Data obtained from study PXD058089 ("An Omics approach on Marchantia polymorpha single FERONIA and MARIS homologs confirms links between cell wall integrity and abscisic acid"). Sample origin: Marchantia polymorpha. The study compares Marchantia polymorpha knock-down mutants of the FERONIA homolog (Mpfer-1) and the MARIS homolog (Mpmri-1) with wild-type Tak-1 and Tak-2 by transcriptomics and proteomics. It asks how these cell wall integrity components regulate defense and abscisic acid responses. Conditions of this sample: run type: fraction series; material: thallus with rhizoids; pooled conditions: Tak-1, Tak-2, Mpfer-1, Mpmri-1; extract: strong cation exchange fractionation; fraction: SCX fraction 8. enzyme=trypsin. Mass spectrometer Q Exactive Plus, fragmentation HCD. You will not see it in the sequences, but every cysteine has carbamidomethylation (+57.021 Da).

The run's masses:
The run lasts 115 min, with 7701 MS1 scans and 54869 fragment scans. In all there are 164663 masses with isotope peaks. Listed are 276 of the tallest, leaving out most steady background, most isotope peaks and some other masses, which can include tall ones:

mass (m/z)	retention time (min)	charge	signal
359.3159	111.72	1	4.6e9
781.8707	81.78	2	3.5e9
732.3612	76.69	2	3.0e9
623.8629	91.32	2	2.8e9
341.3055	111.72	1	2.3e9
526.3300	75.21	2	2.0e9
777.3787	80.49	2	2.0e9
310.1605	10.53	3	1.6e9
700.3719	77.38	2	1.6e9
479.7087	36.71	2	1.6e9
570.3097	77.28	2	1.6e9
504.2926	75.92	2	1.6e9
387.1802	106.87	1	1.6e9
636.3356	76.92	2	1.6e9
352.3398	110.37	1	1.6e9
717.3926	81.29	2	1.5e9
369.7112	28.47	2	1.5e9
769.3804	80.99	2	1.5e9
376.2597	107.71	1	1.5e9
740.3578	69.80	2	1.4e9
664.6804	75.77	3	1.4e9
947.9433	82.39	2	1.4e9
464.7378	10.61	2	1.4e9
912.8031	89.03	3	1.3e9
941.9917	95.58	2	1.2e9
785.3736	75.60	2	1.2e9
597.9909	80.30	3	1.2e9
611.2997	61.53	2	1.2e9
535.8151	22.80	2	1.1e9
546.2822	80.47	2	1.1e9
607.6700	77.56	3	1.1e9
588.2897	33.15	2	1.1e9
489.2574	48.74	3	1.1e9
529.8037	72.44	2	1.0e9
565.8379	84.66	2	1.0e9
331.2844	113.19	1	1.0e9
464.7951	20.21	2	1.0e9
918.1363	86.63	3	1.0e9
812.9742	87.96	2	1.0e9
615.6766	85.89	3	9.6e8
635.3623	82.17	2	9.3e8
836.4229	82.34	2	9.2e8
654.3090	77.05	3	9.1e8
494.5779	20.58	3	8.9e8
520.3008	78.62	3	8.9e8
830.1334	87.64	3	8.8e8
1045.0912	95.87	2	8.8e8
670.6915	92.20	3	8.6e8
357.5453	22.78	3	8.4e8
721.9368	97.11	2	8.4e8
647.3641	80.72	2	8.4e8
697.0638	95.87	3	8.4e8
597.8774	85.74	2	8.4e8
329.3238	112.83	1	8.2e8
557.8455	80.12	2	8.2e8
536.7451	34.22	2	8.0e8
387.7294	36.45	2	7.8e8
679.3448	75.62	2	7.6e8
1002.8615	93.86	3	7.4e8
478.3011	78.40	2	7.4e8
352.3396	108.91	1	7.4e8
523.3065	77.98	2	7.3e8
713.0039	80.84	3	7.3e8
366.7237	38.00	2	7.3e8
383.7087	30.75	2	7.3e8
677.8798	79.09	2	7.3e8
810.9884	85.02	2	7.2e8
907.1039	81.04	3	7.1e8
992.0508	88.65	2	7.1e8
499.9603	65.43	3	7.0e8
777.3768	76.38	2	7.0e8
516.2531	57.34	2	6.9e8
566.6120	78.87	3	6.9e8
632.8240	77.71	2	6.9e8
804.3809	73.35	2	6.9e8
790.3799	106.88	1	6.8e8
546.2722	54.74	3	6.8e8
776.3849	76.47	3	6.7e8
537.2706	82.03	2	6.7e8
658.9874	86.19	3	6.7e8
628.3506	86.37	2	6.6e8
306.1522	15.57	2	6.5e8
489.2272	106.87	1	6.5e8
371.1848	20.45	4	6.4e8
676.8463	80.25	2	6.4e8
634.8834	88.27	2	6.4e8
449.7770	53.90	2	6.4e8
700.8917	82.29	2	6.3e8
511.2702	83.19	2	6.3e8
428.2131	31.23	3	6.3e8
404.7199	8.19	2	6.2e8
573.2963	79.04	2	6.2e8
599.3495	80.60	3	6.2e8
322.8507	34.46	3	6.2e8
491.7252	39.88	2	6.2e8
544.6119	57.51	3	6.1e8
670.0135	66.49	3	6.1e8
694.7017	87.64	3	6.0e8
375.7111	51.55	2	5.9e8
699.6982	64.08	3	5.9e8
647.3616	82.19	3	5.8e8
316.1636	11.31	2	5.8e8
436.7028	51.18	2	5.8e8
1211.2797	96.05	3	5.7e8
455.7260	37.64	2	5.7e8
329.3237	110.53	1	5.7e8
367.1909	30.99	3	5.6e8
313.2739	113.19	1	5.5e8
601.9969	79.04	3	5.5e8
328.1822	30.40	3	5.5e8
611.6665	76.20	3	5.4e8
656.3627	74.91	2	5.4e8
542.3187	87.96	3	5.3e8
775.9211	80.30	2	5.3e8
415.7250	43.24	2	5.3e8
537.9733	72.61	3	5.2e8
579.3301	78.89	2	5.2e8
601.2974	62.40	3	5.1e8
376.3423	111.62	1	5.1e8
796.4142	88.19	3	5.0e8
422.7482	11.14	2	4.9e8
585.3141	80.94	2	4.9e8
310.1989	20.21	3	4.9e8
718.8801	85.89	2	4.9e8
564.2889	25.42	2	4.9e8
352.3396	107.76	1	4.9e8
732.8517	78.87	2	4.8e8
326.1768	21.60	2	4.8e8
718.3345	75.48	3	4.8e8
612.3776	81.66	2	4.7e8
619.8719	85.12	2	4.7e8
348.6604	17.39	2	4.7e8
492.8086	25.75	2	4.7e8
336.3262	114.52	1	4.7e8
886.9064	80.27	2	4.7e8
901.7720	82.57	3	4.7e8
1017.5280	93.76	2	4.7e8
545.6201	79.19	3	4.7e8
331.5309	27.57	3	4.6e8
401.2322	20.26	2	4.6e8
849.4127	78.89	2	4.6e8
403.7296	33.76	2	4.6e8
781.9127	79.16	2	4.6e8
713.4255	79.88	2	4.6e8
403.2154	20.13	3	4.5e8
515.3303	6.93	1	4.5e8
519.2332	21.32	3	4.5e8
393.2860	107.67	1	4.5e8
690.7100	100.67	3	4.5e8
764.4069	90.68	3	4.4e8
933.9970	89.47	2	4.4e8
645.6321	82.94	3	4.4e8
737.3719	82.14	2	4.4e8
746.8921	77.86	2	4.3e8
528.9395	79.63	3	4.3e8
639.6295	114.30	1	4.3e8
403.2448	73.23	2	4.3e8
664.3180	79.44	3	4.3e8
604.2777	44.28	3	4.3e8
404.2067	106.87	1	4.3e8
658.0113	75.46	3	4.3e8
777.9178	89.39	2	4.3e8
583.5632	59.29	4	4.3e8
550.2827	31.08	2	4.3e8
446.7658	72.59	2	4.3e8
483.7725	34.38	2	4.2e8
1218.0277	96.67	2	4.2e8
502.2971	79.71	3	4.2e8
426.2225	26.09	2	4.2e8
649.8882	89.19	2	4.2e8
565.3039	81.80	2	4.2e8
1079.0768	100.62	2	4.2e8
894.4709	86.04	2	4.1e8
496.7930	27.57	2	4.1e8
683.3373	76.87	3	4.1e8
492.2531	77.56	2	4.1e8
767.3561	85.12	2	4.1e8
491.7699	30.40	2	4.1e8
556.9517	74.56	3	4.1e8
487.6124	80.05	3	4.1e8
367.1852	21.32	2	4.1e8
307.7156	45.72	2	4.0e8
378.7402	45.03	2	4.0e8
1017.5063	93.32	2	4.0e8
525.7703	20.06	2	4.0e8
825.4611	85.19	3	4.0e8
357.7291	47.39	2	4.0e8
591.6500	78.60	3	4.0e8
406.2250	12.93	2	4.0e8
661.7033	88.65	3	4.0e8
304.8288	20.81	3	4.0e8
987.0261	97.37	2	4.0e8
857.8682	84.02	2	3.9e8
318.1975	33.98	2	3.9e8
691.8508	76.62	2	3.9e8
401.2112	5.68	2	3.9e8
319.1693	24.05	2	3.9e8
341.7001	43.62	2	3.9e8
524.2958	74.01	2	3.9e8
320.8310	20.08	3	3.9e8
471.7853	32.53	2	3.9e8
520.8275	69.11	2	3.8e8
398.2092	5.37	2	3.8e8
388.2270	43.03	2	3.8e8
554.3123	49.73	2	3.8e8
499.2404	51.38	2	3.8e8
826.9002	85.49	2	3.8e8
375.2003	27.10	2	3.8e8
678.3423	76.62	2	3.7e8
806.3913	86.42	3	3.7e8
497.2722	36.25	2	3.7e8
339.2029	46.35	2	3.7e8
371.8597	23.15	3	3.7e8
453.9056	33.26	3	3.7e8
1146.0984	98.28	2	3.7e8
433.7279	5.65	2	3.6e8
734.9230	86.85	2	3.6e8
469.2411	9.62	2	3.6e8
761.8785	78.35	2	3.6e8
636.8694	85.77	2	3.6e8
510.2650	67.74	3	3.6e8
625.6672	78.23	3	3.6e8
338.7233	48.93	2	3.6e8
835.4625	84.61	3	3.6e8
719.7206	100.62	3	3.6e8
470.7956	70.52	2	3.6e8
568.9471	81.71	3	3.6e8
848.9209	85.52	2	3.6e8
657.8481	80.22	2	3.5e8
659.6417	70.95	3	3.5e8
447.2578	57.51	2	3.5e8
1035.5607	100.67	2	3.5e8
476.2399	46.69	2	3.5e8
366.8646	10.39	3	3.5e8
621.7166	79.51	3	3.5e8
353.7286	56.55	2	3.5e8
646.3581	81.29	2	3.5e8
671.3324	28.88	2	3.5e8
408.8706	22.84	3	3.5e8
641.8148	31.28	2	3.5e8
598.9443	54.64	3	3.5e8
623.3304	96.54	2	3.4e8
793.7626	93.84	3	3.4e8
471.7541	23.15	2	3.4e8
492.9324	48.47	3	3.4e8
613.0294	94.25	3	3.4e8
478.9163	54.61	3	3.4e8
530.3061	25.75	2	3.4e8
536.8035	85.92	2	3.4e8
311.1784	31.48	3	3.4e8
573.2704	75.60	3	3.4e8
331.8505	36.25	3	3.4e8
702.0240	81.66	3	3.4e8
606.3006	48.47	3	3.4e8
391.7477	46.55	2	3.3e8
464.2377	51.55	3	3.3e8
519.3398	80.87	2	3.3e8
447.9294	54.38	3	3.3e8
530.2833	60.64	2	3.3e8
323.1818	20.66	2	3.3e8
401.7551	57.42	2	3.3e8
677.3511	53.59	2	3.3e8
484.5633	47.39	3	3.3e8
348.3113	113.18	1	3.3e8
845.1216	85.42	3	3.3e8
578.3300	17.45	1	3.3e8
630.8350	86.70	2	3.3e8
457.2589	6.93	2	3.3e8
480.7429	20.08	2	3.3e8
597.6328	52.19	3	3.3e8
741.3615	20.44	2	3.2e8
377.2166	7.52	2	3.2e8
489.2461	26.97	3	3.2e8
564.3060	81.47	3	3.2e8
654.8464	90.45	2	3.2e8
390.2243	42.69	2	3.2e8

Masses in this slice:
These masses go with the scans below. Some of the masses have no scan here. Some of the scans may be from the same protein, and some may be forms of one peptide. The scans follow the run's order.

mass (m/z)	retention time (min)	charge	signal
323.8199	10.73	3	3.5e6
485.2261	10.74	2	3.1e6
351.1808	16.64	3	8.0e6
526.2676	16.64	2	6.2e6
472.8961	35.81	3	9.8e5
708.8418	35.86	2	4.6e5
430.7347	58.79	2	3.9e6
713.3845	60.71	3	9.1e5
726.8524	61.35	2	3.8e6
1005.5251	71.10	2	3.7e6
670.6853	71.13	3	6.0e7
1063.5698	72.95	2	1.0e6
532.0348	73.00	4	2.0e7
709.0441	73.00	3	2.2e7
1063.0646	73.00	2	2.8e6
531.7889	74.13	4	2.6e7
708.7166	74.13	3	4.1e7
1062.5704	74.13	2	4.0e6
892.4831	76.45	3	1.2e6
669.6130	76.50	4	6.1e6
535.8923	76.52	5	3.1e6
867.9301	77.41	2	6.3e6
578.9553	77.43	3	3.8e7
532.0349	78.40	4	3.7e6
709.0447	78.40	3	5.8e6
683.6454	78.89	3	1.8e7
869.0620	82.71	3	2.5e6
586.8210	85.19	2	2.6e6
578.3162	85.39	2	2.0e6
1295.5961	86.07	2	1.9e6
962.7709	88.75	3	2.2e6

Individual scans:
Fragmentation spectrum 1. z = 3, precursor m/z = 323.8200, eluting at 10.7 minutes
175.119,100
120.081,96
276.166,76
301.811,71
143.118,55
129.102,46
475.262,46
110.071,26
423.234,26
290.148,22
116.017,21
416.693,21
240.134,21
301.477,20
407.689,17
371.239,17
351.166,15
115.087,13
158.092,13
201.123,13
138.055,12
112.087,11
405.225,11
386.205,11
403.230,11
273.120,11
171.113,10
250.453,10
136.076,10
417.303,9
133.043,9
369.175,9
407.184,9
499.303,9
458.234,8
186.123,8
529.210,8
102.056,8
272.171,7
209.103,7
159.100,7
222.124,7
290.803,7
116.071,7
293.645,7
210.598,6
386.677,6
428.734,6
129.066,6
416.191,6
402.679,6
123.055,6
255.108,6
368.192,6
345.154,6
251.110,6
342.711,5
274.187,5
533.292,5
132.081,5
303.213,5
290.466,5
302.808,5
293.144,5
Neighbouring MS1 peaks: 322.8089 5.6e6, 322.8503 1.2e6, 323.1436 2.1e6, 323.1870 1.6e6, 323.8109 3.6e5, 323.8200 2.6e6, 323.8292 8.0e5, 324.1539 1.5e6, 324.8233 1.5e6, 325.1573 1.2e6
Best match: EKECFTR
Match confidence: 90%
From: Xaa-Pro aminopeptidase P (AXG93_2062s1410, A0A176VE79)
Peak labels: a1 at 102.056, imm R-NH3 at 112.087, imm F at 120.081, imm C(cam) at 133.043, y1-NH3 at 158.092, y1 at 175.119, b2-H2O at 240.134, y2 at 276.166, b3-H2O at 369.175, y3-H2O at 405.225, y3 at 423.234, b4-H2O at 529.210

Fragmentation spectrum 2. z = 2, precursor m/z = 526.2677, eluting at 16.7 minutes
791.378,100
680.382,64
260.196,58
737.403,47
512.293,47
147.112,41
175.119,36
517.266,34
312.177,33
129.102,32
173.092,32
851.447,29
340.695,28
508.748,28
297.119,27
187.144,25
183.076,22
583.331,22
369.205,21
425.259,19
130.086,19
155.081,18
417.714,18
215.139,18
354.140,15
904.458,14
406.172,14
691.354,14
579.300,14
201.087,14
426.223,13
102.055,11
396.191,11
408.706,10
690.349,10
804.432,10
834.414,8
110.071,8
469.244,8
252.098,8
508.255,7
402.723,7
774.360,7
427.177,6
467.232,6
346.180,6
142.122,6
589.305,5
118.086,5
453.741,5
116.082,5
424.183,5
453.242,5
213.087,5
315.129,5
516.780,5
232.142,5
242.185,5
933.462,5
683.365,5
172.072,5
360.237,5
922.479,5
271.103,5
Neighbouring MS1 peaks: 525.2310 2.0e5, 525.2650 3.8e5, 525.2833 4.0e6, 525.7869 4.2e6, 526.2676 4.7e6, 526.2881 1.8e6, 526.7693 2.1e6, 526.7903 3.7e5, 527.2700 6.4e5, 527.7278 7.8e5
Best match: EANGPASLHR
Match confidence: 99%
From: Xaa-Pro aminopeptidase P (AXG93_2062s1410, A0A176VE79)
Peak labels: a1 at 102.055, imm H at 110.071, GP internal at 155.081, NG internal at 172.072, a2 at 173.092, y1 at 175.119, b2-H2O at 183.076, b2 at 201.087, b3-H2O at 297.119, y2 at 312.177, b3 at 315.129, y6^2 at 340.695, b4-H2O at 354.140, y7^2 at 369.205, y8-NH3^2 at 417.714, y3 at 425.259, y8^2 at 426.223, y4 at 512.293, precursor-H2O^2 at 517.266, y5 at 583.331, y6 at 680.382, y7 at 737.403, y8-NH3 at 834.414, y8 at 851.447, y9 at 922.479

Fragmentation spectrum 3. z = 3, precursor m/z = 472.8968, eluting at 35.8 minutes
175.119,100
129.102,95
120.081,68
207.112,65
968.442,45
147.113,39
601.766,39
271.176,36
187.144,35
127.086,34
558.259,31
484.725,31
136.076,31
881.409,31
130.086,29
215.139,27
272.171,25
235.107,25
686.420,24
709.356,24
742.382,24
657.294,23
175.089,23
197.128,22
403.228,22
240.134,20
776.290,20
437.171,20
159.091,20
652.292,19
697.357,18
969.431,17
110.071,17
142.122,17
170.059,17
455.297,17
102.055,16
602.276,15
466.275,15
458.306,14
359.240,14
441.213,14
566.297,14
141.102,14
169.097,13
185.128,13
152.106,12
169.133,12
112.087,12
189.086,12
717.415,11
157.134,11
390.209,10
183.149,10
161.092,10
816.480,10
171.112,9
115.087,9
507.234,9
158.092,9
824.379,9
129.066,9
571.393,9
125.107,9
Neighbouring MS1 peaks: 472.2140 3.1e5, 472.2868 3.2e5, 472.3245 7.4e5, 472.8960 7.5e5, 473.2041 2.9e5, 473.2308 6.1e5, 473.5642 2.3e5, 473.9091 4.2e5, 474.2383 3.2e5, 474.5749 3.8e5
Best match: LTSFSGDQDRYK
Match confidence: 99%
From: Phytanoyl-CoA dioxygenase (Mp_4g13930, A0AAF6B9P2)
Peak labels: imm R-NH3 at 112.087, imm F at 120.081, y1-H2O at 129.102, y1-NH3 at 130.086, imm Y at 136.076, y1 at 147.113, a2 at 187.144, b2-H2O at 197.128, b2 at 215.139, y7^2 at 441.213, y3 at 466.275, y8^2 at 484.725, y9^2 at 558.259, y11^2 at 652.292, y5 at 709.356, y6 at 824.379, y7 at 881.409, y8 at 968.442

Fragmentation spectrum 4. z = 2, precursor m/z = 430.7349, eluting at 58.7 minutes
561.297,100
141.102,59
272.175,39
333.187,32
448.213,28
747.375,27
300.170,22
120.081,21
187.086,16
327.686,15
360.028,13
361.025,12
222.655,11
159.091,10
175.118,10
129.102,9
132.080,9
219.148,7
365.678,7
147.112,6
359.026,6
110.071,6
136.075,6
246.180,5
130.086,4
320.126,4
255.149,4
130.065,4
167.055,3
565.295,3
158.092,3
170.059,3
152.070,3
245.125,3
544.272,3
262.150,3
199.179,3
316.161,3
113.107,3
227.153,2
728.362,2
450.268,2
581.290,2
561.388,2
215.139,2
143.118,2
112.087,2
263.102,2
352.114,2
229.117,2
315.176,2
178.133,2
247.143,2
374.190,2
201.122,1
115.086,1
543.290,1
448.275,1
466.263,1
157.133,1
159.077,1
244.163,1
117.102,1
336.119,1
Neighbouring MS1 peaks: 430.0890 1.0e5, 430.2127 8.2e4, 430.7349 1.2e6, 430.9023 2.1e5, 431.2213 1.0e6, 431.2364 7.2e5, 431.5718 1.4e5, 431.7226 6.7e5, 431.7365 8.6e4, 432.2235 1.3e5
Best match: LWLDASR
Match confidence: 75%
Other possibilities: IWLDASR - 20%
The I/L forms fit the peaks equally well.
From: Xaa-Pro aminopeptidase P (AXG93_2062s1410, A0A176VE79)
Peak labels (best match): imm R-NH3 at 112.087, y1-NH3 at 158.092, AS internal at 159.077, imm W at 159.091, y1 at 175.118, LD-CO internal at 201.122, LD internal at 229.117, y2-NH3 at 245.125, y2 at 262.150, a2 at 272.175, b2 at 300.170, y3-H2O at 315.176, y3-NH3 at 316.161, y3 at 333.187, y6-NH3^2 at 365.678, y6^2 at 374.190, y4 at 448.213, y5-H2O at 543.290, y5-NH3 at 544.272, y5 at 561.297, y6 at 747.375

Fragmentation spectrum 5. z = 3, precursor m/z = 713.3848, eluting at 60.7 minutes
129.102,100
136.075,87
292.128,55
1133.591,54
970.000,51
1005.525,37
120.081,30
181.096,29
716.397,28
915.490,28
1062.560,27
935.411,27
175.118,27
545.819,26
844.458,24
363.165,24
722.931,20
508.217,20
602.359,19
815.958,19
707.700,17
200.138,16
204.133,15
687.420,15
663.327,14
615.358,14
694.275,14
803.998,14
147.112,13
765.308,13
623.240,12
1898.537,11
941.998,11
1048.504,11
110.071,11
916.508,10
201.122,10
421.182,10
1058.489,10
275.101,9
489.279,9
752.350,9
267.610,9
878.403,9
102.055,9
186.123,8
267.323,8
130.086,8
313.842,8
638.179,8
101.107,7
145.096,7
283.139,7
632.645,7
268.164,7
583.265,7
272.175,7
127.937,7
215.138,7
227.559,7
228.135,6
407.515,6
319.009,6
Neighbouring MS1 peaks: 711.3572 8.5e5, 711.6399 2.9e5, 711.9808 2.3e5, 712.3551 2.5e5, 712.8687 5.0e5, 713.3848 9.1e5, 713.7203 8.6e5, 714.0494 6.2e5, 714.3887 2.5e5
Best match: KAGPEQRPIIIGLAADSGCGK
Match confidence: 99%
From: Phosphoribulokinase (AXG93_4225s1160, A0A176WTE0)
Peak labels: a1 at 101.107, imm E at 102.055, b3-H2O^2 at 120.081, y1-H2O at 129.102, y1-NH3 at 130.086, y1 at 147.112, y2-H2O at 186.123, b2 at 200.138, y2 at 204.133, y4 at 421.182, b9^2 at 489.279, y5 at 508.217, b10^2 at 545.819, b11^2 at 602.359, y6 at 623.240, b13^2 at 687.420, y7 at 694.275, precursor-NH3^3 at 707.700, b14^2 at 722.931, y8 at 765.308, b16^2 at 815.958, y9 at 878.403, y10 at 935.411, y19^2 at 970.000, y20^2 at 1005.525, y11 at 1048.504

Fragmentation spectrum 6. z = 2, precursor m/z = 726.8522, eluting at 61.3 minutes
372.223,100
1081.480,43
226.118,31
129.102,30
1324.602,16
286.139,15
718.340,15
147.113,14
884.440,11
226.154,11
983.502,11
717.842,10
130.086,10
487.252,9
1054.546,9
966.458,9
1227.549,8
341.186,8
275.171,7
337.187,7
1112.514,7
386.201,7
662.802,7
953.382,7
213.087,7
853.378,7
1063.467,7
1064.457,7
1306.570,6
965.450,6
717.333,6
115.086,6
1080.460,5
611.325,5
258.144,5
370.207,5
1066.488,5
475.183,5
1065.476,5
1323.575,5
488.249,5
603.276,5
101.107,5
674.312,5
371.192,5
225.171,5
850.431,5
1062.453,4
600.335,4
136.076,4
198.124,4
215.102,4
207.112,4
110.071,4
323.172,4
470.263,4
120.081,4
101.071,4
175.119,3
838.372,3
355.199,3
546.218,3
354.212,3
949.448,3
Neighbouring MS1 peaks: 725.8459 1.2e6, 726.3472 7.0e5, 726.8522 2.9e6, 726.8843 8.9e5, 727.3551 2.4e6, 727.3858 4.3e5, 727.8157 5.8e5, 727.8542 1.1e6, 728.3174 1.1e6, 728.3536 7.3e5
Best match: not identified

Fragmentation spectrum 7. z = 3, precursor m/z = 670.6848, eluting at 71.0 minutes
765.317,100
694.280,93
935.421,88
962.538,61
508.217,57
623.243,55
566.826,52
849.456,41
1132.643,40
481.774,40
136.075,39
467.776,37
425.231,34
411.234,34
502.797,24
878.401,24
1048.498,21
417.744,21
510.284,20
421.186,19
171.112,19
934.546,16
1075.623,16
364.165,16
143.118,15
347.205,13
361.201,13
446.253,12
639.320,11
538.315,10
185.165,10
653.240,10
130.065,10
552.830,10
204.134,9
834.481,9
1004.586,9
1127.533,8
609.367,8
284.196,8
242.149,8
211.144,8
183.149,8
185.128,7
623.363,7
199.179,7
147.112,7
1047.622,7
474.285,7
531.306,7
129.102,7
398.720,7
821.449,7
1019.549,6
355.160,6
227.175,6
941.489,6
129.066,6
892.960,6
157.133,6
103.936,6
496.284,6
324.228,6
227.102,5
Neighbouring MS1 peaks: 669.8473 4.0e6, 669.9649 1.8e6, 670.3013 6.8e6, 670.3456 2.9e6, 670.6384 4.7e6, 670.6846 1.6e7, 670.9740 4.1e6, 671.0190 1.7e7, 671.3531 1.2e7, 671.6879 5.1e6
Compared with scan 5, this peptide measures about 128.10 Da lighter. Shared peaks include scan 5's y4, y5, y6, y7, y8, y9, y10 and y11. Shifted by that mass, divided by the ion's charge: that scan's b9^2 to 425.231 (b8^2 here), b10^2 to 481.774 (b9^2 here), b11^2 to 538.315 (b10^2 here), b13^2 to 623.363 (b12^2 here), y20^2 to 941.489 (y18^2 here).
Best match: AGPEQRPIIIGLAADSGCGK
Match confidence: 99%
From: Phosphoribulokinase (AXG93_4225s1160, A0A176WTE0)
Peak labels: b2 at 129.066, y1-H2O at 129.102, IG-CO internal at 143.118, y1 at 147.112, LA-CO internal at 157.133, IG internal at 171.112, PI-CO internal at 183.149, LA internal at 185.128, II-CO internal at 199.179, y2 at 204.134, PI internal at 211.144, PE internal at 227.102, II internal at 227.175, GLA internal at 242.149, IIG internal at 284.196, PII internal at 324.228, b4 at 355.160, y3 at 364.165, y4 at 421.186, b8^2 at 425.231, b9^2 at 481.774, y5 at 508.217, b10^2 at 538.315, b11^2 at 566.826, y6 at 623.243, b12^2 at 623.363, b6 at 639.320, y7 at 694.280, y8 at 765.317, b8 at 849.456, y9 at 878.401, y17^2 at 892.960, a9 at 934.546, y10 at 935.421, y18^2 at 941.489, b9 at 962.538, a10 at 1047.622, y11 at 1048.498, b10 at 1075.623, b11 at 1132.643

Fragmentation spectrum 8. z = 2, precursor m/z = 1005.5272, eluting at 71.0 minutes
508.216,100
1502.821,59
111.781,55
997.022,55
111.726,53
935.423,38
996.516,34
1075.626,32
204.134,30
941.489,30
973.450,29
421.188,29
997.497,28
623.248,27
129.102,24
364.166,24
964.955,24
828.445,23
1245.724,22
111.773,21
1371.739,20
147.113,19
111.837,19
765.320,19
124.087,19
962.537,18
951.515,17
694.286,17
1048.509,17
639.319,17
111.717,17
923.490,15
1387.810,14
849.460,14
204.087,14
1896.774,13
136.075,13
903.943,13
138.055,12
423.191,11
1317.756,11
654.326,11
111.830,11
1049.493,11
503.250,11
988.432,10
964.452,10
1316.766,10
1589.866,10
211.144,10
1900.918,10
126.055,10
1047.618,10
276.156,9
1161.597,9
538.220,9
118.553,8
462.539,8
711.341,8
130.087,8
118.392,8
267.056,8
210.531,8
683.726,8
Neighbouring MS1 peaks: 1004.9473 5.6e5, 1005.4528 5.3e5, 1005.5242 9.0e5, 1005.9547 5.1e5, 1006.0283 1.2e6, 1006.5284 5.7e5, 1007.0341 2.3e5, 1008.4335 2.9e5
The same neutral mass as scan 7, at another charge and at about the same time. Shared peaks include scan 7's y4, y5, y6, y7, y8, y10, y11 and y18^2.
Best match: AGPEQRPIIIGLAADSGCGK
Match confidence: 99%
From: Phosphoribulokinase (AXG93_4225s1160, A0A176WTE0)
Peak labels: y1-H2O at 129.102, y1-NH3 at 130.087, y1 at 147.113, y2 at 204.134, PI internal at 211.144, y3 at 364.166, y4 at 421.188, y5 at 508.216, y6 at 623.248, b6 at 639.319, y7 at 694.286, y8 at 765.320, y16^2 at 828.445, b8 at 849.460, y10 at 935.423, y18^2 at 941.489, b9 at 962.537, precursor-H2O^2 at 996.516, precursor-NH3^2 at 997.022, y11 at 1048.509, b10 at 1075.626, y12 at 1161.597, b12 at 1245.724, b13 at 1316.766, y14 at 1371.739, b14 at 1387.810, b15 at 1502.821, b16 at 1589.866

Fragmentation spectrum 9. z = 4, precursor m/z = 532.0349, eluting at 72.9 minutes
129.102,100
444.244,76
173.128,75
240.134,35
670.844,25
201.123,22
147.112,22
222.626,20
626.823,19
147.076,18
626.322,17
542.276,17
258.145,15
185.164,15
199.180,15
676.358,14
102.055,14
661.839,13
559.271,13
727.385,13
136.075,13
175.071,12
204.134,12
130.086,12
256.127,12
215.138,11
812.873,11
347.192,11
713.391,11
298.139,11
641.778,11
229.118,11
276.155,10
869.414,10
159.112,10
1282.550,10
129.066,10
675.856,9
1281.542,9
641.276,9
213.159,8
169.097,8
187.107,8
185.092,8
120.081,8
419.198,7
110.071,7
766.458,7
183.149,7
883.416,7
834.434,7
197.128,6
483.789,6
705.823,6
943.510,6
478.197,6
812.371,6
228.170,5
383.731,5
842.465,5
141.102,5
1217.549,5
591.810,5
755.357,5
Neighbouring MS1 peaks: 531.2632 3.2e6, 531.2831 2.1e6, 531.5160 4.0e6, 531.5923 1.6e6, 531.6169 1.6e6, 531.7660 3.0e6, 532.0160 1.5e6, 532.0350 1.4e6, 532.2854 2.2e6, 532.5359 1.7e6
Best match: SIEKPIYN(+0.98)HVTGLLDPAEK
Match confidence: 90%
From: Phosphoribulokinase (AXG93_4225s1160, A0A176WTE0)
Peak labels: imm E at 102.055, imm H at 110.071, y1-H2O at 129.102, y1-NH3 at 130.086, imm Y at 136.075, PA-CO internal at 141.102, y1 at 147.112, PA internal at 169.097, a2 at 173.128, b2 at 201.123, y4^2 at 222.626, LD internal at 229.118, y2-H2O at 258.145, y2 at 276.155, PAE internal at 298.139, y3 at 347.192, y4 at 444.244, b9^2 at 542.276, y5 at 559.271, b10^2 at 591.810, b12-H2O^2 at 661.839, b12^2 at 670.844, b13^2 at 727.385, y15^2 at 834.434, y8 at 842.465, y9 at 943.510

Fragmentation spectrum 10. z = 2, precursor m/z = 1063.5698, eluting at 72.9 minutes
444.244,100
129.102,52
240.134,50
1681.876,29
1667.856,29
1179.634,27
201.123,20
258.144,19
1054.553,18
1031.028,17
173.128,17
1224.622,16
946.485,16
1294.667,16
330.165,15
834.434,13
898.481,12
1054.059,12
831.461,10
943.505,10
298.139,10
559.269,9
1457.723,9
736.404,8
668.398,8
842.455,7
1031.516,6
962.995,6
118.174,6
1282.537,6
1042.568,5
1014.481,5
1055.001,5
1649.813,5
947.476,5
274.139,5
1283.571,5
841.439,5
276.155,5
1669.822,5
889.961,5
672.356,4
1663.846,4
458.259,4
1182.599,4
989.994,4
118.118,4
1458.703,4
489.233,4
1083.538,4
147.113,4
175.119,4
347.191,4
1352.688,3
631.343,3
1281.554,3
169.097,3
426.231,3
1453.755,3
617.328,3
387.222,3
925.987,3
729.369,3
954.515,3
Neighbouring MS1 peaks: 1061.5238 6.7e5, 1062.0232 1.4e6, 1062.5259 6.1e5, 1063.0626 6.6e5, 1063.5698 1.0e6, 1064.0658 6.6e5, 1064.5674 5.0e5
Best match: SIEKPIYN(+0.98)HVTGLLDPAEK with an M+1 precursor
Match confidence: 90%
From: Phosphoribulokinase (AXG93_4225s1160, A0A176WTE0)
Peak labels: y1-H2O at 129.102, y1 at 147.113, PA internal at 169.097, a2 at 173.128, b2 at 201.123, y2-H2O at 258.144, y2 at 276.155, PAE internal at 298.139, b3 at 330.165, y3 at 347.191, y4-H2O at 426.231, y4 at 444.244, b4 at 458.259, PIYN(+0.98) internal at 489.233, y5 at 559.269, b6 at 668.398, y6 at 672.356, y13^2 at 729.369, b7 at 831.461, y15^2 at 834.434, b15^2 at 841.439, y8 at 842.455, b16^2 at 889.961, y16^2 at 898.481, y9 at 943.505, b8 at 946.485, y17^2 at 962.995, b18^2 at 989.994, y10 at 1042.568, precursor-H2O^2 at 1054.059, precursor-NH3^2 at 1054.553, b9 at 1083.538, y11 at 1179.634, b10 at 1182.599, y12 at 1294.667, b13 at 1453.755, y13 at 1457.723, b15-H2O at 1663.846, y15 at 1667.856, b15 at 1681.876

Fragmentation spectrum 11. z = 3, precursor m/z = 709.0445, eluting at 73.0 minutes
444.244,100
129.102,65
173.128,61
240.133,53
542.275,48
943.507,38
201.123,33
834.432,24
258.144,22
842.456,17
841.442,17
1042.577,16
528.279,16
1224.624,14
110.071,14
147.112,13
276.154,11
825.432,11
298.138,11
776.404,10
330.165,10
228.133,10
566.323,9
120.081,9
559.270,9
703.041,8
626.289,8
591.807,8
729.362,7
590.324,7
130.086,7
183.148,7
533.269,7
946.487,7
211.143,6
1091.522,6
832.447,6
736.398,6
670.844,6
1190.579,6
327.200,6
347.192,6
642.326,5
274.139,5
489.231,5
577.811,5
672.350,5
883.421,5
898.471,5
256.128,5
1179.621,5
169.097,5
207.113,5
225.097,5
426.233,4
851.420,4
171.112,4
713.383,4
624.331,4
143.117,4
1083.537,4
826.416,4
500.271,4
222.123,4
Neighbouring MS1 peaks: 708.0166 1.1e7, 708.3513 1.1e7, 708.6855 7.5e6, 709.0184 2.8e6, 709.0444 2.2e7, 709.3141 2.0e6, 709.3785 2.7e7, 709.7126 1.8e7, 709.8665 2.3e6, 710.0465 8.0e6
Same neutral mass as scan 9, in a different charge state and at about the same time. Shared peaks include that scan's y1, y2, y3, y4, y5, y8, y9 and y15^2.
Best match: SIEKPIYN(+0.98)HVTGLLDPAEK
Match confidence: 80%
From: Phosphoribulokinase (AXG93_4225s1160, A0A176WTE0), if the peptide is right
Peak labels: imm H at 110.071, y1-H2O at 129.102, y1-NH3 at 130.086, GL-CO internal at 143.117, y1 at 147.112, PA internal at 169.097, GL internal at 171.112, a2 at 173.128, PI-CO internal at 183.148, b2 at 201.123, PI internal at 211.143, y2-H2O at 258.144, y2 at 276.154, PAE internal at 298.138, b3 at 330.165, y3 at 347.192, y4-H2O at 426.233, y4 at 444.244, PIYN(+0.98) internal at 489.231, b9-H2O^2 at 533.269, b9^2 at 542.275, y5 at 559.270, y11^2 at 590.324, b10^2 at 591.807, PIYN(+0.98)H internal at 626.289, b11^2 at 642.326, b12^2 at 670.844, y6 at 672.350, precursor-H2O^3 at 703.041, y13^2 at 729.362, y8-NH3 at 825.432, b15-H2O^2 at 832.447, y15^2 at 834.432, b15^2 at 841.442, y8 at 842.456, y16^2 at 898.471, y9 at 943.507, b8 at 946.487, y10 at 1042.577, b9 at 1083.537, y11 at 1179.621

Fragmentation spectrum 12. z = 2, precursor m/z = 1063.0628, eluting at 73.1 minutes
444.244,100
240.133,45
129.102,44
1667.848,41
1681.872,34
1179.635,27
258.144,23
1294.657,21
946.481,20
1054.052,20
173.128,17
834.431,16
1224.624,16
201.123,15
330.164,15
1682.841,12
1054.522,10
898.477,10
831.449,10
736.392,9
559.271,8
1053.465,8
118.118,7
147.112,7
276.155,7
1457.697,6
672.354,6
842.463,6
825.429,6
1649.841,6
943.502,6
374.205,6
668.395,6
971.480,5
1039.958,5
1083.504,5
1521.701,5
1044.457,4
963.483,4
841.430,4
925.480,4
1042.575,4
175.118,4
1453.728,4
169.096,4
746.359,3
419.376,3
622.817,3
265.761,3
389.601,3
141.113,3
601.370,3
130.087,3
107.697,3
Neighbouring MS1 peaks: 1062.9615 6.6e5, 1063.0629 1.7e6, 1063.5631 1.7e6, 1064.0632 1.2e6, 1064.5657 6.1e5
Same neutral mass as scan 9, in a different charge state and at about the same time. Shared peaks include that scan's b2, y1, y2, y4, y5, y8, y9 and y15^2.
Best match: SIEKPIYN(+0.98)HVTGLLDPAEK
Match confidence: 99%
From: Phosphoribulokinase (AXG93_4225s1160, A0A176WTE0)
Peak labels: y1-H2O at 129.102, y1-NH3 at 130.087, y1 at 147.112, PA internal at 169.096, a2 at 173.128, b2 at 201.123, y2-H2O at 258.144, y2 at 276.155, b3 at 330.164, PIY internal at 374.205, y4 at 444.244, y5 at 559.271, b6 at 668.395, y6 at 672.354, y8-NH3 at 825.429, b7 at 831.449, y15^2 at 834.431, b15^2 at 841.430, y8 at 842.463, y16^2 at 898.477, b17^2 at 925.480, y9 at 943.502, b8 at 946.481, y10 at 1042.575, precursor-H2O^2 at 1054.052, y11 at 1179.635, y12 at 1294.657, y15-H2O at 1649.841, y15 at 1667.848, b15 at 1681.872

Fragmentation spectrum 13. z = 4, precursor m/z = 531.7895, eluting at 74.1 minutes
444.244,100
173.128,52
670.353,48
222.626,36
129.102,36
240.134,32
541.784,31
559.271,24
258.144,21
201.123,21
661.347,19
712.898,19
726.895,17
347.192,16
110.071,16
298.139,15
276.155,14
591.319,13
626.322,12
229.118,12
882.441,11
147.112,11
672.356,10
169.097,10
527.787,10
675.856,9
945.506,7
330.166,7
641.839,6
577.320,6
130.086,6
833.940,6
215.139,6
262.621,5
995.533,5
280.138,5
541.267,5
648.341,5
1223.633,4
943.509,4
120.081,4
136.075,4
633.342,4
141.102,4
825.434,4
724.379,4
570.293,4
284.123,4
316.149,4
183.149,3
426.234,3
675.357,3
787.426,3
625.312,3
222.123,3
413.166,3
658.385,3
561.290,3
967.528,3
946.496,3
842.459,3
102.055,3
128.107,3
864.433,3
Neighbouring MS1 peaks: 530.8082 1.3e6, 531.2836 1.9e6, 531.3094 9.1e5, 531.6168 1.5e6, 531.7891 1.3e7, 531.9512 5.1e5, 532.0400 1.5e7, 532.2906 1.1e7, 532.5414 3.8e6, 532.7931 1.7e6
Against scan 9, this peptide measures about 0.98 Da lighter. The peaks in common include that scan's y1, y2, y3, y4, y4^2, y5, y8 and y9. Moved by the same mass, divided by the ion's charge: that scan's b9^2 to 541.784, b10^2 to 591.319, b12^2 to 670.353, b13^2 to 726.895, y15^2 to 833.940.
Best match: SIEKPIYNHVTGLLDPAEK
Match confidence: 99%
From: Phosphoribulokinase (AXG93_4225s1160, A0A176WTE0)
Peak labels: imm E at 102.055, imm H at 110.071, y1-H2O at 129.102, y1-NH3 at 130.086, imm Y at 136.075, PA-CO internal at 141.102, y1 at 147.112, PA internal at 169.097, a2 at 173.128, b2 at 201.123, y4^2 at 222.626, LD internal at 229.118, y2-H2O at 258.144, y2 at 276.155, y5^2 at 280.138, DPA internal at 284.123, PAE internal at 298.139, b3 at 330.166, y3 at 347.192, DPAE internal at 413.166, y4-H2O at 426.234, y4 at 444.244, b9^2 at 541.784, y5 at 559.271, b10^2 at 591.319, PIYNH internal at 625.312, b11^2 at 641.839, b12-H2O^2 at 661.347, b12^2 at 670.353, y6 at 672.356, PIYNHV internal at 724.379, b13^2 at 726.895, y8-NH3 at 825.434, y15^2 at 833.940, y8 at 842.459, y9 at 943.509, b8 at 945.506

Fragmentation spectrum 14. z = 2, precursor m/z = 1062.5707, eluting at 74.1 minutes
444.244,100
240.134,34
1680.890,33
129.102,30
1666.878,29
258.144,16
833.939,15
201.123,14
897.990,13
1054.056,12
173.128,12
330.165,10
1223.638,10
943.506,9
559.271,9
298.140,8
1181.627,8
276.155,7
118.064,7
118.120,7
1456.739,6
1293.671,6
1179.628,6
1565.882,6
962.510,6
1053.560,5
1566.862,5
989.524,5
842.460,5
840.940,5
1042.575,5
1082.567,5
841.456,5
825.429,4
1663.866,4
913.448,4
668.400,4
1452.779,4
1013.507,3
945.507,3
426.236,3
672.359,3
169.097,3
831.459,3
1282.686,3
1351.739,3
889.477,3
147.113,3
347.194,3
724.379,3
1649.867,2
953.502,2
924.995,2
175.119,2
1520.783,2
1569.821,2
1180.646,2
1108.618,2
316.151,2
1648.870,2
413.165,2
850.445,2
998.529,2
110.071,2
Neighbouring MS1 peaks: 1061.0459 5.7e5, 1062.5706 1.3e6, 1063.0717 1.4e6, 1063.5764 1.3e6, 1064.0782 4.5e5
The same neutral mass as scan 13, at another charge and at about the same time. Shared peaks include scan 13's y2, y3, y4, y5, y6, y8, y9 and y15^2.
Best match: SIEKPIYNHVTGLLDPAEK
Match confidence: 99%
From: Phosphoribulokinase (AXG93_4225s1160, A0A176WTE0)
Peak labels: imm H at 110.071, y1-H2O at 129.102, y1 at 147.113, PA internal at 169.097, a2 at 173.128, b2 at 201.123, y2-H2O at 258.144, y2 at 276.155, PAE internal at 298.140, b3 at 330.165, y3 at 347.194, DPAE internal at 413.165, y4-H2O at 426.236, y4 at 444.244, y5 at 559.271, b6 at 668.400, y6 at 672.359, PIYNHV internal at 724.379, y8-NH3 at 825.429, b7 at 831.459, y15^2 at 833.939, y8 at 842.460, b16^2 at 889.477, y16^2 at 897.990, b17^2 at 924.995, y9 at 943.506, b8 at 945.507, y17-H2O^2 at 953.502, y17^2 at 962.510, b18^2 at 989.524, y10 at 1042.575, precursor-H2O^2 at 1053.560, precursor-NH3^2 at 1054.056, b9 at 1082.567, y11 at 1179.628, b10 at 1181.627, b11 at 1282.686, y12 at 1293.671, b13 at 1452.779, y13 at 1456.739, y14 at 1569.821, y15-H2O at 1648.870, y15-H2O 13C at 1649.867, b15-NH3 at 1663.866, y15 at 1666.878, b15 at 1680.890

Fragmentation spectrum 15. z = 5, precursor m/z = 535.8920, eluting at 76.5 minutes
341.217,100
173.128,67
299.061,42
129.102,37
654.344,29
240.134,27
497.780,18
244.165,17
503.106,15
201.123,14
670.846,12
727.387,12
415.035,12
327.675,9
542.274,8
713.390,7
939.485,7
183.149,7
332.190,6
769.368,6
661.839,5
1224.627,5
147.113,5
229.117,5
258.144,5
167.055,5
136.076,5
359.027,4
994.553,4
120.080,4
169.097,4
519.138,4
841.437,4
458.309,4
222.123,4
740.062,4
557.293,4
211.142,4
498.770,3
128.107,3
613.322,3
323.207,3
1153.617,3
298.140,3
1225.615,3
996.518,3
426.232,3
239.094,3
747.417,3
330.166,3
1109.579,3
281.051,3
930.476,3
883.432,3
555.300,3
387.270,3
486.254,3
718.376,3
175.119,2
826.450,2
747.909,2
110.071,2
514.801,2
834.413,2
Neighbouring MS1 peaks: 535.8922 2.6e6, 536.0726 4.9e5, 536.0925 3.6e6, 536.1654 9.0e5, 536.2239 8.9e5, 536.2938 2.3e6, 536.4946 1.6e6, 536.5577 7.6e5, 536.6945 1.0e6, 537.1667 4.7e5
Relative to scan 12, this peptide measures about 550.31 Da heavier. The peaks in common include scan 12's b2, b3, b15^2 and y1. Shifted by that mass: scan 12's y4 to 994.553 (y9 here), y5 to 1109.579 (y10 here).
Best match: SIEKPIYN(+0.98)HVTGLLDPAEKIDPPK
Match confidence: 85%
From: Phosphoribulokinase (AXG93_4225s1160, A0A176WTE0)
Peak labels: imm H at 110.071, y1-H2O at 129.102, imm Y at 136.076, y1 at 147.113, PA internal at 169.097, a2 at 173.128, PI-CO internal at 183.149, b2 at 201.123, PI internal at 211.142, LD internal at 229.117, EK-H2O internal at 240.134, y2 at 244.165, EK internal at 258.144, PAE internal at 298.140, y3-H2O at 323.207, b3 at 330.166, y9^3 at 332.190, y3 at 341.217, PAEK internal at 426.232, EKID internal at 486.254, y9^2 at 497.780, b9^2 at 542.274, y10^2 at 555.300, PAEKID internal at 654.344, b12-H2O^2 at 661.839, b12^2 at 670.846, b13-H2O^2 at 718.376, b13^2 at 727.387, y20^3 at 740.062, y14^2 at 747.417, b15^2 at 841.437, y9 at 994.553, y10 at 1109.579

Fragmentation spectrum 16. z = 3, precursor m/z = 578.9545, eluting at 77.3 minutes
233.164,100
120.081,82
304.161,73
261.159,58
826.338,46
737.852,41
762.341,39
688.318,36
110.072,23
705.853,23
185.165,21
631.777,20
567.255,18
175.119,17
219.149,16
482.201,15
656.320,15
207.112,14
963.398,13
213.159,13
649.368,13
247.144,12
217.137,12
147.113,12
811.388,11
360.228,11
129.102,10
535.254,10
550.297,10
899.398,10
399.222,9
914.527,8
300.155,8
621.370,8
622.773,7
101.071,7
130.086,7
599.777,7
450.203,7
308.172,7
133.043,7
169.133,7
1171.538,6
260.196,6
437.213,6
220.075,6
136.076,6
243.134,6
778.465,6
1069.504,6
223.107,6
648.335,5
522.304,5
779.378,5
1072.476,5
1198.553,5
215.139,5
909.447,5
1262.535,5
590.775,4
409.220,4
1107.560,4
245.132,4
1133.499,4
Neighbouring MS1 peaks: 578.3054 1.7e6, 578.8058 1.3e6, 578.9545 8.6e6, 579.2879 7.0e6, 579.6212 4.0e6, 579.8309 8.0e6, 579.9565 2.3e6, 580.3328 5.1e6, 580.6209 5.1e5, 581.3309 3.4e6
Best match: IFVIEGLHPM(+15.99)YDER
Match confidence: 99%
From: Phosphoribulokinase (AXG93_4225s1160, A0A176WTE0)
Peak labels: imm H at 110.072, imm F at 120.081, imm Y at 136.076, y1 at 175.119, VI-CO internal at 185.165, VI internal at 213.159, IE-CO internal at 215.139, FV-CO internal at 219.149, a2 at 233.164, IE internal at 243.134, FV internal at 247.144, b2 at 261.159, IEG internal at 300.155, y2 at 304.161, GLH internal at 308.172, b3 at 360.228, VIEG internal at 399.222, EGLH internal at 437.213, y7-CH4SO^2 at 450.203, y7^2 at 482.201, y9-CH4SO^2 at 535.254, y9^2 at 567.255, y10-CH4SO^2 at 599.777, y10-H2O^2 at 622.773, y10^2 at 631.777, y11-CH4SO^2 at 656.320, y11^2 at 688.318, y12-CH4SO^2 at 705.853, y12^2 at 737.852, y6-CH4SO at 762.341, y13^2 at 811.388, y6 at 826.338, y7-CH4SO at 899.398, y7 at 963.398, y9-CH4SO at 1069.504, y9 at 1133.499, y10-CH4SO at 1198.553, y10 at 1262.535

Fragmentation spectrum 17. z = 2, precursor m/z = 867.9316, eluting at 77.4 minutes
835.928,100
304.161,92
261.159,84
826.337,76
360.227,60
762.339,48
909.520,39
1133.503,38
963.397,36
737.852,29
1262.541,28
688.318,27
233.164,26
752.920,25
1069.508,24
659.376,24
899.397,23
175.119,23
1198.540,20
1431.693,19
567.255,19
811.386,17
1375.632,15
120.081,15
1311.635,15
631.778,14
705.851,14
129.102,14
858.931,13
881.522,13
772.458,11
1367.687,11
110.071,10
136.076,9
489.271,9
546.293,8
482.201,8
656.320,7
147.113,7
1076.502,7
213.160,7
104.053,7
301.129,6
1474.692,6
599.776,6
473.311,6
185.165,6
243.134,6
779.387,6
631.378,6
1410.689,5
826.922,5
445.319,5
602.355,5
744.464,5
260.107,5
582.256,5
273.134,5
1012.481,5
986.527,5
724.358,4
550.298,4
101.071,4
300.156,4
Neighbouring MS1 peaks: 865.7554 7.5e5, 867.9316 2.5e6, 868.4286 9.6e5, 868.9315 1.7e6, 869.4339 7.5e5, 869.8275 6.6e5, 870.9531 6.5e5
Same neutral mass as scan 16, at another charge and at about the same time. The peaks in common include scan 16's y7^2, y9, y9^2, y10, y10^2, y11^2, y12^2 and y13^2.
Best match: IFVIEGLHPM(+15.99)YDER
Match confidence: 99%
From: Phosphoribulokinase (AXG93_4225s1160, A0A176WTE0)
Peak labels: imm M at 104.053, imm H at 110.071, imm F at 120.081, imm Y at 136.076, y1 at 175.119, VI-CO internal at 185.165, VI internal at 213.160, a2 at 233.164, IE internal at 243.134, b2 at 261.159, IEG internal at 300.156, y2 at 304.161, b3 at 360.227, a4 at 445.319, b4 at 473.311, y7^2 at 482.201, FVIE internal at 489.271, y9^2 at 567.255, y4 at 582.256, y10-CH4SO^2 at 599.776, b5 at 602.355, a6 at 631.378, y10^2 at 631.778, y11-CH4SO^2 at 656.320, b6 at 659.376, y11^2 at 688.318, y12-CH4SO^2 at 705.851, y12^2 at 737.852, a7 at 744.464, y6-CH4SO at 762.339, b7 at 772.458, y13-CH4SO^2 at 779.387, y13^2 at 811.386, y6 at 826.337, precursor-CH4SO^2 at 835.928, a8 at 881.522, y7-CH4SO at 899.397, b8 at 909.520, y7 at 963.397, y8-CH4SO at 1012.481, y9-CH4SO at 1069.508, y9 at 1133.503, y10-CH4SO at 1198.540, y10 at 1262.541, y11-CH4SO at 1311.635, y11 at 1375.632, b12 at 1431.693, y12 at 1474.692

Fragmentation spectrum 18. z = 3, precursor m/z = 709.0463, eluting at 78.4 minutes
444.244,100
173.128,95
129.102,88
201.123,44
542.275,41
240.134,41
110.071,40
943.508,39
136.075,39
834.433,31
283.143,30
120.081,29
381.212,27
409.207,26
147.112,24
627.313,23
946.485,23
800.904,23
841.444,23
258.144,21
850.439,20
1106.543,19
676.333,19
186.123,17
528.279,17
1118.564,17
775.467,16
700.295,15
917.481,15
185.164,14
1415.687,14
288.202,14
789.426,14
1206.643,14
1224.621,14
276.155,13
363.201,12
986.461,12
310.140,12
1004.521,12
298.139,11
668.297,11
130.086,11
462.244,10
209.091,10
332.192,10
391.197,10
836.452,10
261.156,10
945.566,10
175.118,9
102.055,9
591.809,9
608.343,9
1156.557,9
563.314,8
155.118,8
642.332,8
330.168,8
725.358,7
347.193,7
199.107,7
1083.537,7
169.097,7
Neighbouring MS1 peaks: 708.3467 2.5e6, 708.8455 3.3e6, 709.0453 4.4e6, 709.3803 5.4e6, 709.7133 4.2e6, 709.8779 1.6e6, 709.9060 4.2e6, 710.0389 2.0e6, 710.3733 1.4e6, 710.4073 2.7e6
Same neutral mass as scan 12, at another charge, but 5 min later. Recurring here: that scan's b3, b8, b15^2, y1, y2, y4, y9 and y15^2.
Best match: SIEKPIYN(+0.98)HVTGLLDPAEK
Match confidence: 95%
From: Phosphoribulokinase (AXG93_4225s1160, A0A176WTE0)
Peak labels: imm E at 102.055, imm H at 110.071, y1-H2O at 129.102, y1-NH3 at 130.086, imm Y at 136.075, y1 at 147.112, PA internal at 169.097, a2 at 173.128, b2 at 201.123, y2-H2O at 258.144, y2 at 276.155, PAE internal at 298.139, b3 at 330.168, y3 at 347.193, y4 at 444.244, b9^2 at 542.275, b10^2 at 591.809, b11^2 at 642.332, PIYN(+0.98)HV internal at 725.358, y15^2 at 834.433, b15^2 at 841.444, y9 at 943.508, b8 at 946.485, b9 at 1083.537

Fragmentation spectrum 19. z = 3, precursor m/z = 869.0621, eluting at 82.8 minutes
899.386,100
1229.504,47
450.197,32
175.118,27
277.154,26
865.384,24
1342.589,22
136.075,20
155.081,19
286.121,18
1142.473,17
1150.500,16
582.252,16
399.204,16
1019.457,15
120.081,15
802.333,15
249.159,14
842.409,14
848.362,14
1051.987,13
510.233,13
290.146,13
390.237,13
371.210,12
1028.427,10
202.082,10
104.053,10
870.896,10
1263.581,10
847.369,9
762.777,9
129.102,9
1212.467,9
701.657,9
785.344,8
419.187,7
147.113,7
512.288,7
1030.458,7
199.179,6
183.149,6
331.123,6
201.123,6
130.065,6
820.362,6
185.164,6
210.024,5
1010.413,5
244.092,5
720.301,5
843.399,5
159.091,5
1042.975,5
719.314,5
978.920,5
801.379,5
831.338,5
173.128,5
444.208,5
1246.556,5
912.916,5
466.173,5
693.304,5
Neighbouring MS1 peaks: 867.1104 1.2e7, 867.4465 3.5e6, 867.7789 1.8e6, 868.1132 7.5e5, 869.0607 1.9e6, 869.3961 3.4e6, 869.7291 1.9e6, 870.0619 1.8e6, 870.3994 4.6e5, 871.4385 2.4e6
Best match: FGNM(+15.99)TGLQPGMIISNEPGYYEDR
Match confidence: 99%
From: Xaa-Pro aminopeptidase P (AXG93_2062s1410, A0A176VE79)
Peak labels: imm M at 104.053, imm F at 120.081, imm Y at 136.075, PG internal at 155.081, IS-CO internal at 173.128, y1 at 175.118, IS internal at 201.123, SN internal at 202.082, NE internal at 244.092, PGM internal at 286.121, y2 at 290.146, SNE internal at 331.123, PGMI internal at 399.204, y3 at 419.187, ISNE internal at 444.208, y7^2 at 450.197, b4 at 466.173, PGMII internal at 512.288, y4 at 582.252, b7-H2O at 719.314, b7-NH3 at 720.301, y13-NH3^2 at 785.344, y6 at 802.333, b8-H2O at 847.369, b8-NH3 at 848.362, b8 at 865.384, y15^2 at 870.896, y7 at 899.386, y8-H2O at 1010.413, b10 at 1019.457, y8 at 1028.427, y9 at 1142.473, b11 at 1150.500, y10-NH3 at 1212.467, y10 at 1229.504, b12-NH3 at 1246.556, b12 at 1263.581, y11 at 1342.589

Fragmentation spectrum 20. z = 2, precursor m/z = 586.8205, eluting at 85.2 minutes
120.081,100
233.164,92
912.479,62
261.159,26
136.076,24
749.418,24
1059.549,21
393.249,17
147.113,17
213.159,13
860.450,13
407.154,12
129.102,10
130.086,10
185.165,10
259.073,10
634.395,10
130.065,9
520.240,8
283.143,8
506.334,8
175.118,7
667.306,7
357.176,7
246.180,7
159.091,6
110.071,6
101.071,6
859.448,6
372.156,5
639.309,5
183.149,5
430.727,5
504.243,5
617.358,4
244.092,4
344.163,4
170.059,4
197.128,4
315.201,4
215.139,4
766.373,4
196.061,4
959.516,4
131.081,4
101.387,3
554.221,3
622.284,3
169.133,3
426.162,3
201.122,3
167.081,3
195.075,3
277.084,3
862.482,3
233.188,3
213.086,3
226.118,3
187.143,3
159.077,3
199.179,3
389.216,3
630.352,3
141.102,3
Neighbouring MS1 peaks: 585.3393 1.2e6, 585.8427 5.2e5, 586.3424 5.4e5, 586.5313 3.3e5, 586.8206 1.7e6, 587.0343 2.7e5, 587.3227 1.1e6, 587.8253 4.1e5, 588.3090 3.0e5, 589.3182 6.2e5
Best match: LFYDQLFVK
Match confidence: 99%
From: Phytanoyl-CoA dioxygenase (Mp_4g13930, A0AAF6B9P2)
Peak labels: imm Q at 101.071, imm F at 120.081, y1-H2O at 129.102, y1-NH3 at 130.086, imm Y at 136.076, y1 at 147.113, a2 at 233.164, DQ internal at 244.092, y2 at 246.180, b2 at 261.159, DQL internal at 357.176, QLF internal at 389.216, y3 at 393.249, YDQ internal at 407.154, FYD internal at 426.162, DQLF internal at 504.243, y4 at 506.334, YDQL internal at 520.240, FYDQ internal at 554.221, y5-NH3 at 617.358, y5 at 634.395, a5 at 639.309, b5 at 667.306, y6 at 749.418, y7 at 912.479, y8 at 1059.549

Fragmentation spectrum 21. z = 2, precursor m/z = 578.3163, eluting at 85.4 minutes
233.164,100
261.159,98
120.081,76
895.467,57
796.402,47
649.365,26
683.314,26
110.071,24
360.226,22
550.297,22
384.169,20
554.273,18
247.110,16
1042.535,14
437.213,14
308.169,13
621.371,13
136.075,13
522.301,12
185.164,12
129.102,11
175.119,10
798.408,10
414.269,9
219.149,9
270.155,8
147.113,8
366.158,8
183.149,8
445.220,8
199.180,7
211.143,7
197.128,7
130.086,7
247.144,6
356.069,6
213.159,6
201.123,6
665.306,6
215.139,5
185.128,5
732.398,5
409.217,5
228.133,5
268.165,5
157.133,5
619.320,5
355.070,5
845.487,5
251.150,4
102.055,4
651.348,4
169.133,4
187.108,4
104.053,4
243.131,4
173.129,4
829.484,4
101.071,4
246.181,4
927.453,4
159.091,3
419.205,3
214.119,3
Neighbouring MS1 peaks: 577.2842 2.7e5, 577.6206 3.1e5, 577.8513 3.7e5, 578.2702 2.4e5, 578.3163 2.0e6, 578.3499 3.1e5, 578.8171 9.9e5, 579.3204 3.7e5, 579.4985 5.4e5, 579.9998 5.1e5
Against scan 16, this peptide measures about 579.22 Da lighter. Recurring here: that scan's b2 and b3. Moved by the same mass: scan 16's y6 to 247.110 (y2 here), y7 to 384.169 (y3 here), y9 to 554.273 (y5 here), y10 to 683.314 (y6 here).
Best match: IFVIEGLHPM
Match confidence: 99%
From: Phosphoribulokinase (AXG93_4225s1160, A0A176WTE0)
Peak labels: imm E at 102.055, imm M at 104.053, imm H at 110.071, imm F at 120.081, VI-CO internal at 185.164, VI internal at 213.159, IE-CO internal at 215.139, FV-CO internal at 219.149, a2 at 233.164, IE internal at 243.131, y2 at 247.110, FV internal at 247.144, LH internal at 251.150, b2 at 261.159, GLH internal at 308.169, b3 at 360.226, y3-H2O at 366.158, y3 at 384.169, EGLH internal at 437.213, y5 at 554.273, y6-H2O at 665.306, y6 at 683.314, y7 at 796.402, y8 at 895.467, y9 at 1042.535

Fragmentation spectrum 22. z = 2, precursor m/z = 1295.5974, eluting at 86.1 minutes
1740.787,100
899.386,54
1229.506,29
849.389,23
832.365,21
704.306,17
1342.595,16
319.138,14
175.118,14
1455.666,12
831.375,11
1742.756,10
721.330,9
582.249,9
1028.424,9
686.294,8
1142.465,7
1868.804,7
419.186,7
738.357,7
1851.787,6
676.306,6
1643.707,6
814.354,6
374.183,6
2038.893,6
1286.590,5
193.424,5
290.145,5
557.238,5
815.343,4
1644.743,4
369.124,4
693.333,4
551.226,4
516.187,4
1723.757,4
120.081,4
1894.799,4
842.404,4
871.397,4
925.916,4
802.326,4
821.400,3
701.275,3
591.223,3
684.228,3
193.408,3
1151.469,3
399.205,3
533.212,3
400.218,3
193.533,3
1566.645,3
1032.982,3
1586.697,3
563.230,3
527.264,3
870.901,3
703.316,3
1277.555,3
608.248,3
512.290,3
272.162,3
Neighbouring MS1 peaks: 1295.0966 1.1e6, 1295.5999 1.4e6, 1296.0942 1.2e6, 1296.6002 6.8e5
Best match: FGNMTGLQPGMIISNEPGYYEDR with an M+1 precursor
Match confidence: 99%
From: Xaa-Pro aminopeptidase P (AXG93_2062s1410, A0A176VE79)
Peak labels: imm F at 120.081, y1 at 175.118, y2 at 290.145, b3 at 319.138, PGMI internal at 399.205, TGLQ internal at 400.218, y3 at 419.186, PGMII internal at 512.290, b5-H2O at 533.212, b5 at 551.226, y4 at 582.249, b6-NH3 at 591.223, b6 at 608.248, a7 at 693.333, b7-H2O at 703.316, b7-NH3 at 704.306, b7 at 721.330, y6 at 802.326, b8-H2O at 831.375, b8-NH3 at 832.365, b8 at 849.389, y15^2 at 870.901, y15^2 13C at 871.397, y7 at 899.386, y16-H2O^2 at 925.916, y8 at 1028.424, y9 at 1142.465, y10 at 1229.506, precursor-NH3^2 at 1286.590, y11 at 1342.595, y12 at 1455.666, y13 at 1586.697, y14 at 1643.707, y15-NH3 at 1723.757, y15 at 1740.787, y16-NH3 at 1851.787

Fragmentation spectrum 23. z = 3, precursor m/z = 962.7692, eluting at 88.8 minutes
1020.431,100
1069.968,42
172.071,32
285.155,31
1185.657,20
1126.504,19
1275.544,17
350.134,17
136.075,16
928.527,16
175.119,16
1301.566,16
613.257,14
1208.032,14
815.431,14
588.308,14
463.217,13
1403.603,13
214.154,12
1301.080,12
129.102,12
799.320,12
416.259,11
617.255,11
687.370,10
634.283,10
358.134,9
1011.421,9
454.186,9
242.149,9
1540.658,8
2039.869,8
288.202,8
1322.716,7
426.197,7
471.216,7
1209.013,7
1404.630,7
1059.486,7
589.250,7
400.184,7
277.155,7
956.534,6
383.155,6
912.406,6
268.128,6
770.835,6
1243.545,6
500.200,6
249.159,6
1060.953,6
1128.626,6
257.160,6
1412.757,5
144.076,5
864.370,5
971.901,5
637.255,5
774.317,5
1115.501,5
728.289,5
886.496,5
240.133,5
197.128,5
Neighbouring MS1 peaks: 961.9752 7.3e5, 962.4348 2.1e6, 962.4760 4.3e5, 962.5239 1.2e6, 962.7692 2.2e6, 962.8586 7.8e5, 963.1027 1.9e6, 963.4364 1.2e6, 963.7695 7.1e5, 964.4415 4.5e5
Best match: NGIDAYIVPSEDAHQSEFIADCFMR with an M+1 precursor
Match confidence: 99%
From: Xaa-Pro aminopeptidase P (AXG93_2062s1410, A0A176VE79)
Peak labels: imm Y at 136.075, a2 at 144.076, b2 at 172.071, y1 at 175.119, VP internal at 197.128, YI-CO internal at 249.159, a3 at 257.160, b3-NH3 at 268.128, YI internal at 277.155, b3 at 285.155, DAY internal at 350.134, b4-NH3 at 383.155, b4 at 400.184, b5-NH3 at 454.186, IDAY internal at 463.217, b5 at 471.216, PSEDA internal at 500.200, y4 at 613.257, b6-NH3 at 617.255, b6 at 634.283, PSEDAH internal at 637.255, y5 at 728.289, y12^2 at 770.835, y6 at 799.320, y7 at 912.406, y16^2 at 971.901, y17-H2O^2 at 1011.421, y17^2 at 1020.431, y8 at 1059.486, y18-H2O^2 at 1060.953, y18^2 at 1069.968, y19^2 at 1126.504, y20^2 at 1208.032, y21^2 at 1243.545, y10 at 1275.544, y22^2 at 1301.080, y11 at 1403.603, y12 at 1540.658, y17 at 2039.869

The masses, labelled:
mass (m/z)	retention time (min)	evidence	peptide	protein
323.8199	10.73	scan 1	EKECFTR	Xaa-Pro aminopeptidase P (A0A176VE79)
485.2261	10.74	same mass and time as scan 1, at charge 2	EKECFTR	Xaa-Pro aminopeptidase P (A0A176VE79)
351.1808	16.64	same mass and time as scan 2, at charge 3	EANGPASLHR	Xaa-Pro aminopeptidase P (A0A176VE79)
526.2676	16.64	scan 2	EANGPASLHR	Xaa-Pro aminopeptidase P (A0A176VE79)
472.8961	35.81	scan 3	LTSFSGDQDRYK	Phytanoyl-CoA dioxygenase (A0AAF6B9P2)
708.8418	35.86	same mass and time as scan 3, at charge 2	LTSFSGDQDRYK	Phytanoyl-CoA dioxygenase (A0AAF6B9P2)
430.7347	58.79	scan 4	LWLDASR (I or L uncertain)	Xaa-Pro aminopeptidase P (A0A176VE79)
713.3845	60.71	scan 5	KAGPEQRPIIIGLAADSGCGK	Phosphoribulokinase (A0A176WTE0)
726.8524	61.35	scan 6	not assigned	-
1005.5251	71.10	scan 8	AGPEQRPIIIGLAADSGCGK	Phosphoribulokinase (A0A176WTE0)
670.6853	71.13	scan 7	AGPEQRPIIIGLAADSGCGK	Phosphoribulokinase (A0A176WTE0)
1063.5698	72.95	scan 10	SIEKPIYN(+0.98)HVTGLLDPAEK with an M+1 precursor	Phosphoribulokinase (A0A176WTE0)
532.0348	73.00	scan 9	SIEKPIYN(+0.98)HVTGLLDPAEK	Phosphoribulokinase (A0A176WTE0)
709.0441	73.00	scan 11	SIEKPIYN(+0.98)HVTGLLDPAEK (uncertain)	Phosphoribulokinase (A0A176WTE0), if the peptide is right
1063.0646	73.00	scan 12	SIEKPIYN(+0.98)HVTGLLDPAEK	Phosphoribulokinase (A0A176WTE0)
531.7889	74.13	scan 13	SIEKPIYNHVTGLLDPAEK	Phosphoribulokinase (A0A176WTE0)
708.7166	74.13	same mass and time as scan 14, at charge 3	SIEKPIYNHVTGLLDPAEK	Phosphoribulokinase (A0A176WTE0)
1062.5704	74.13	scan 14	SIEKPIYNHVTGLLDPAEK	Phosphoribulokinase (A0A176WTE0)
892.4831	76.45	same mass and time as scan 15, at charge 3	SIEKPIYN(+0.98)HVTGLLDPAEKIDPPK	Phosphoribulokinase (A0A176WTE0)
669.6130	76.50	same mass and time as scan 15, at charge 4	SIEKPIYN(+0.98)HVTGLLDPAEKIDPPK	Phosphoribulokinase (A0A176WTE0)
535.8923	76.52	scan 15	SIEKPIYN(+0.98)HVTGLLDPAEKIDPPK	Phosphoribulokinase (A0A176WTE0)
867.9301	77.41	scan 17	IFVIEGLHPM(+15.99)YDER	Phosphoribulokinase (A0A176WTE0)
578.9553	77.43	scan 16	IFVIEGLHPM(+15.99)YDER	Phosphoribulokinase (A0A176WTE0)
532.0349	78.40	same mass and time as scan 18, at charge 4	SIEKPIYN(+0.98)HVTGLLDPAEK	Phosphoribulokinase (A0A176WTE0)
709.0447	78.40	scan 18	SIEKPIYN(+0.98)HVTGLLDPAEK	Phosphoribulokinase (A0A176WTE0)
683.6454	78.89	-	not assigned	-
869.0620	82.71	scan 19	FGNM(+15.99)TGLQPGMIISNEPGYYEDR	Xaa-Pro aminopeptidase P (A0A176VE79)
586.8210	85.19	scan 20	LFYDQLFVK	Phytanoyl-CoA dioxygenase (A0AAF6B9P2)
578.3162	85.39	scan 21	IFVIEGLHPM	Phosphoribulokinase (A0A176WTE0)
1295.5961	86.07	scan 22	FGNMTGLQPGMIISNEPGYYEDR with an M+1 precursor	Xaa-Pro aminopeptidase P (A0A176VE79)
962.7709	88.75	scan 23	NGIDAYIVPSEDAHQSEFIADCFMR with an M+1 precursor	Xaa-Pro aminopeptidase P (A0A176VE79)

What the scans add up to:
- Scans 1, 2, 4, 19, 22 and 23: 5 peptides of Xaa-Pro aminopeptidase P (AXG93_2062s1410, A0A176VE79). These scans cover residues 195-219, 449-455, 487-496, 627-633 and 695-717 of its 820 residues.
- Scans 3 and 20: 2 peptides of Phytanoyl-CoA dioxygenase (Mp_4g13930, A0AAF6B9P2). These scans cover residues 122-130 and 185-196 of its 299 residues.
- Scans 5, 7, 8, 9, 10, 12, 13, 14, 15, 16, 17, 18 and 21: 6 peptides of Phosphoribulokinase (AXG93_4225s1160, A0A176WTE0). These scans cover residues 85-105 and 184-221 of its 437 residues. Scan 11 may belong here too.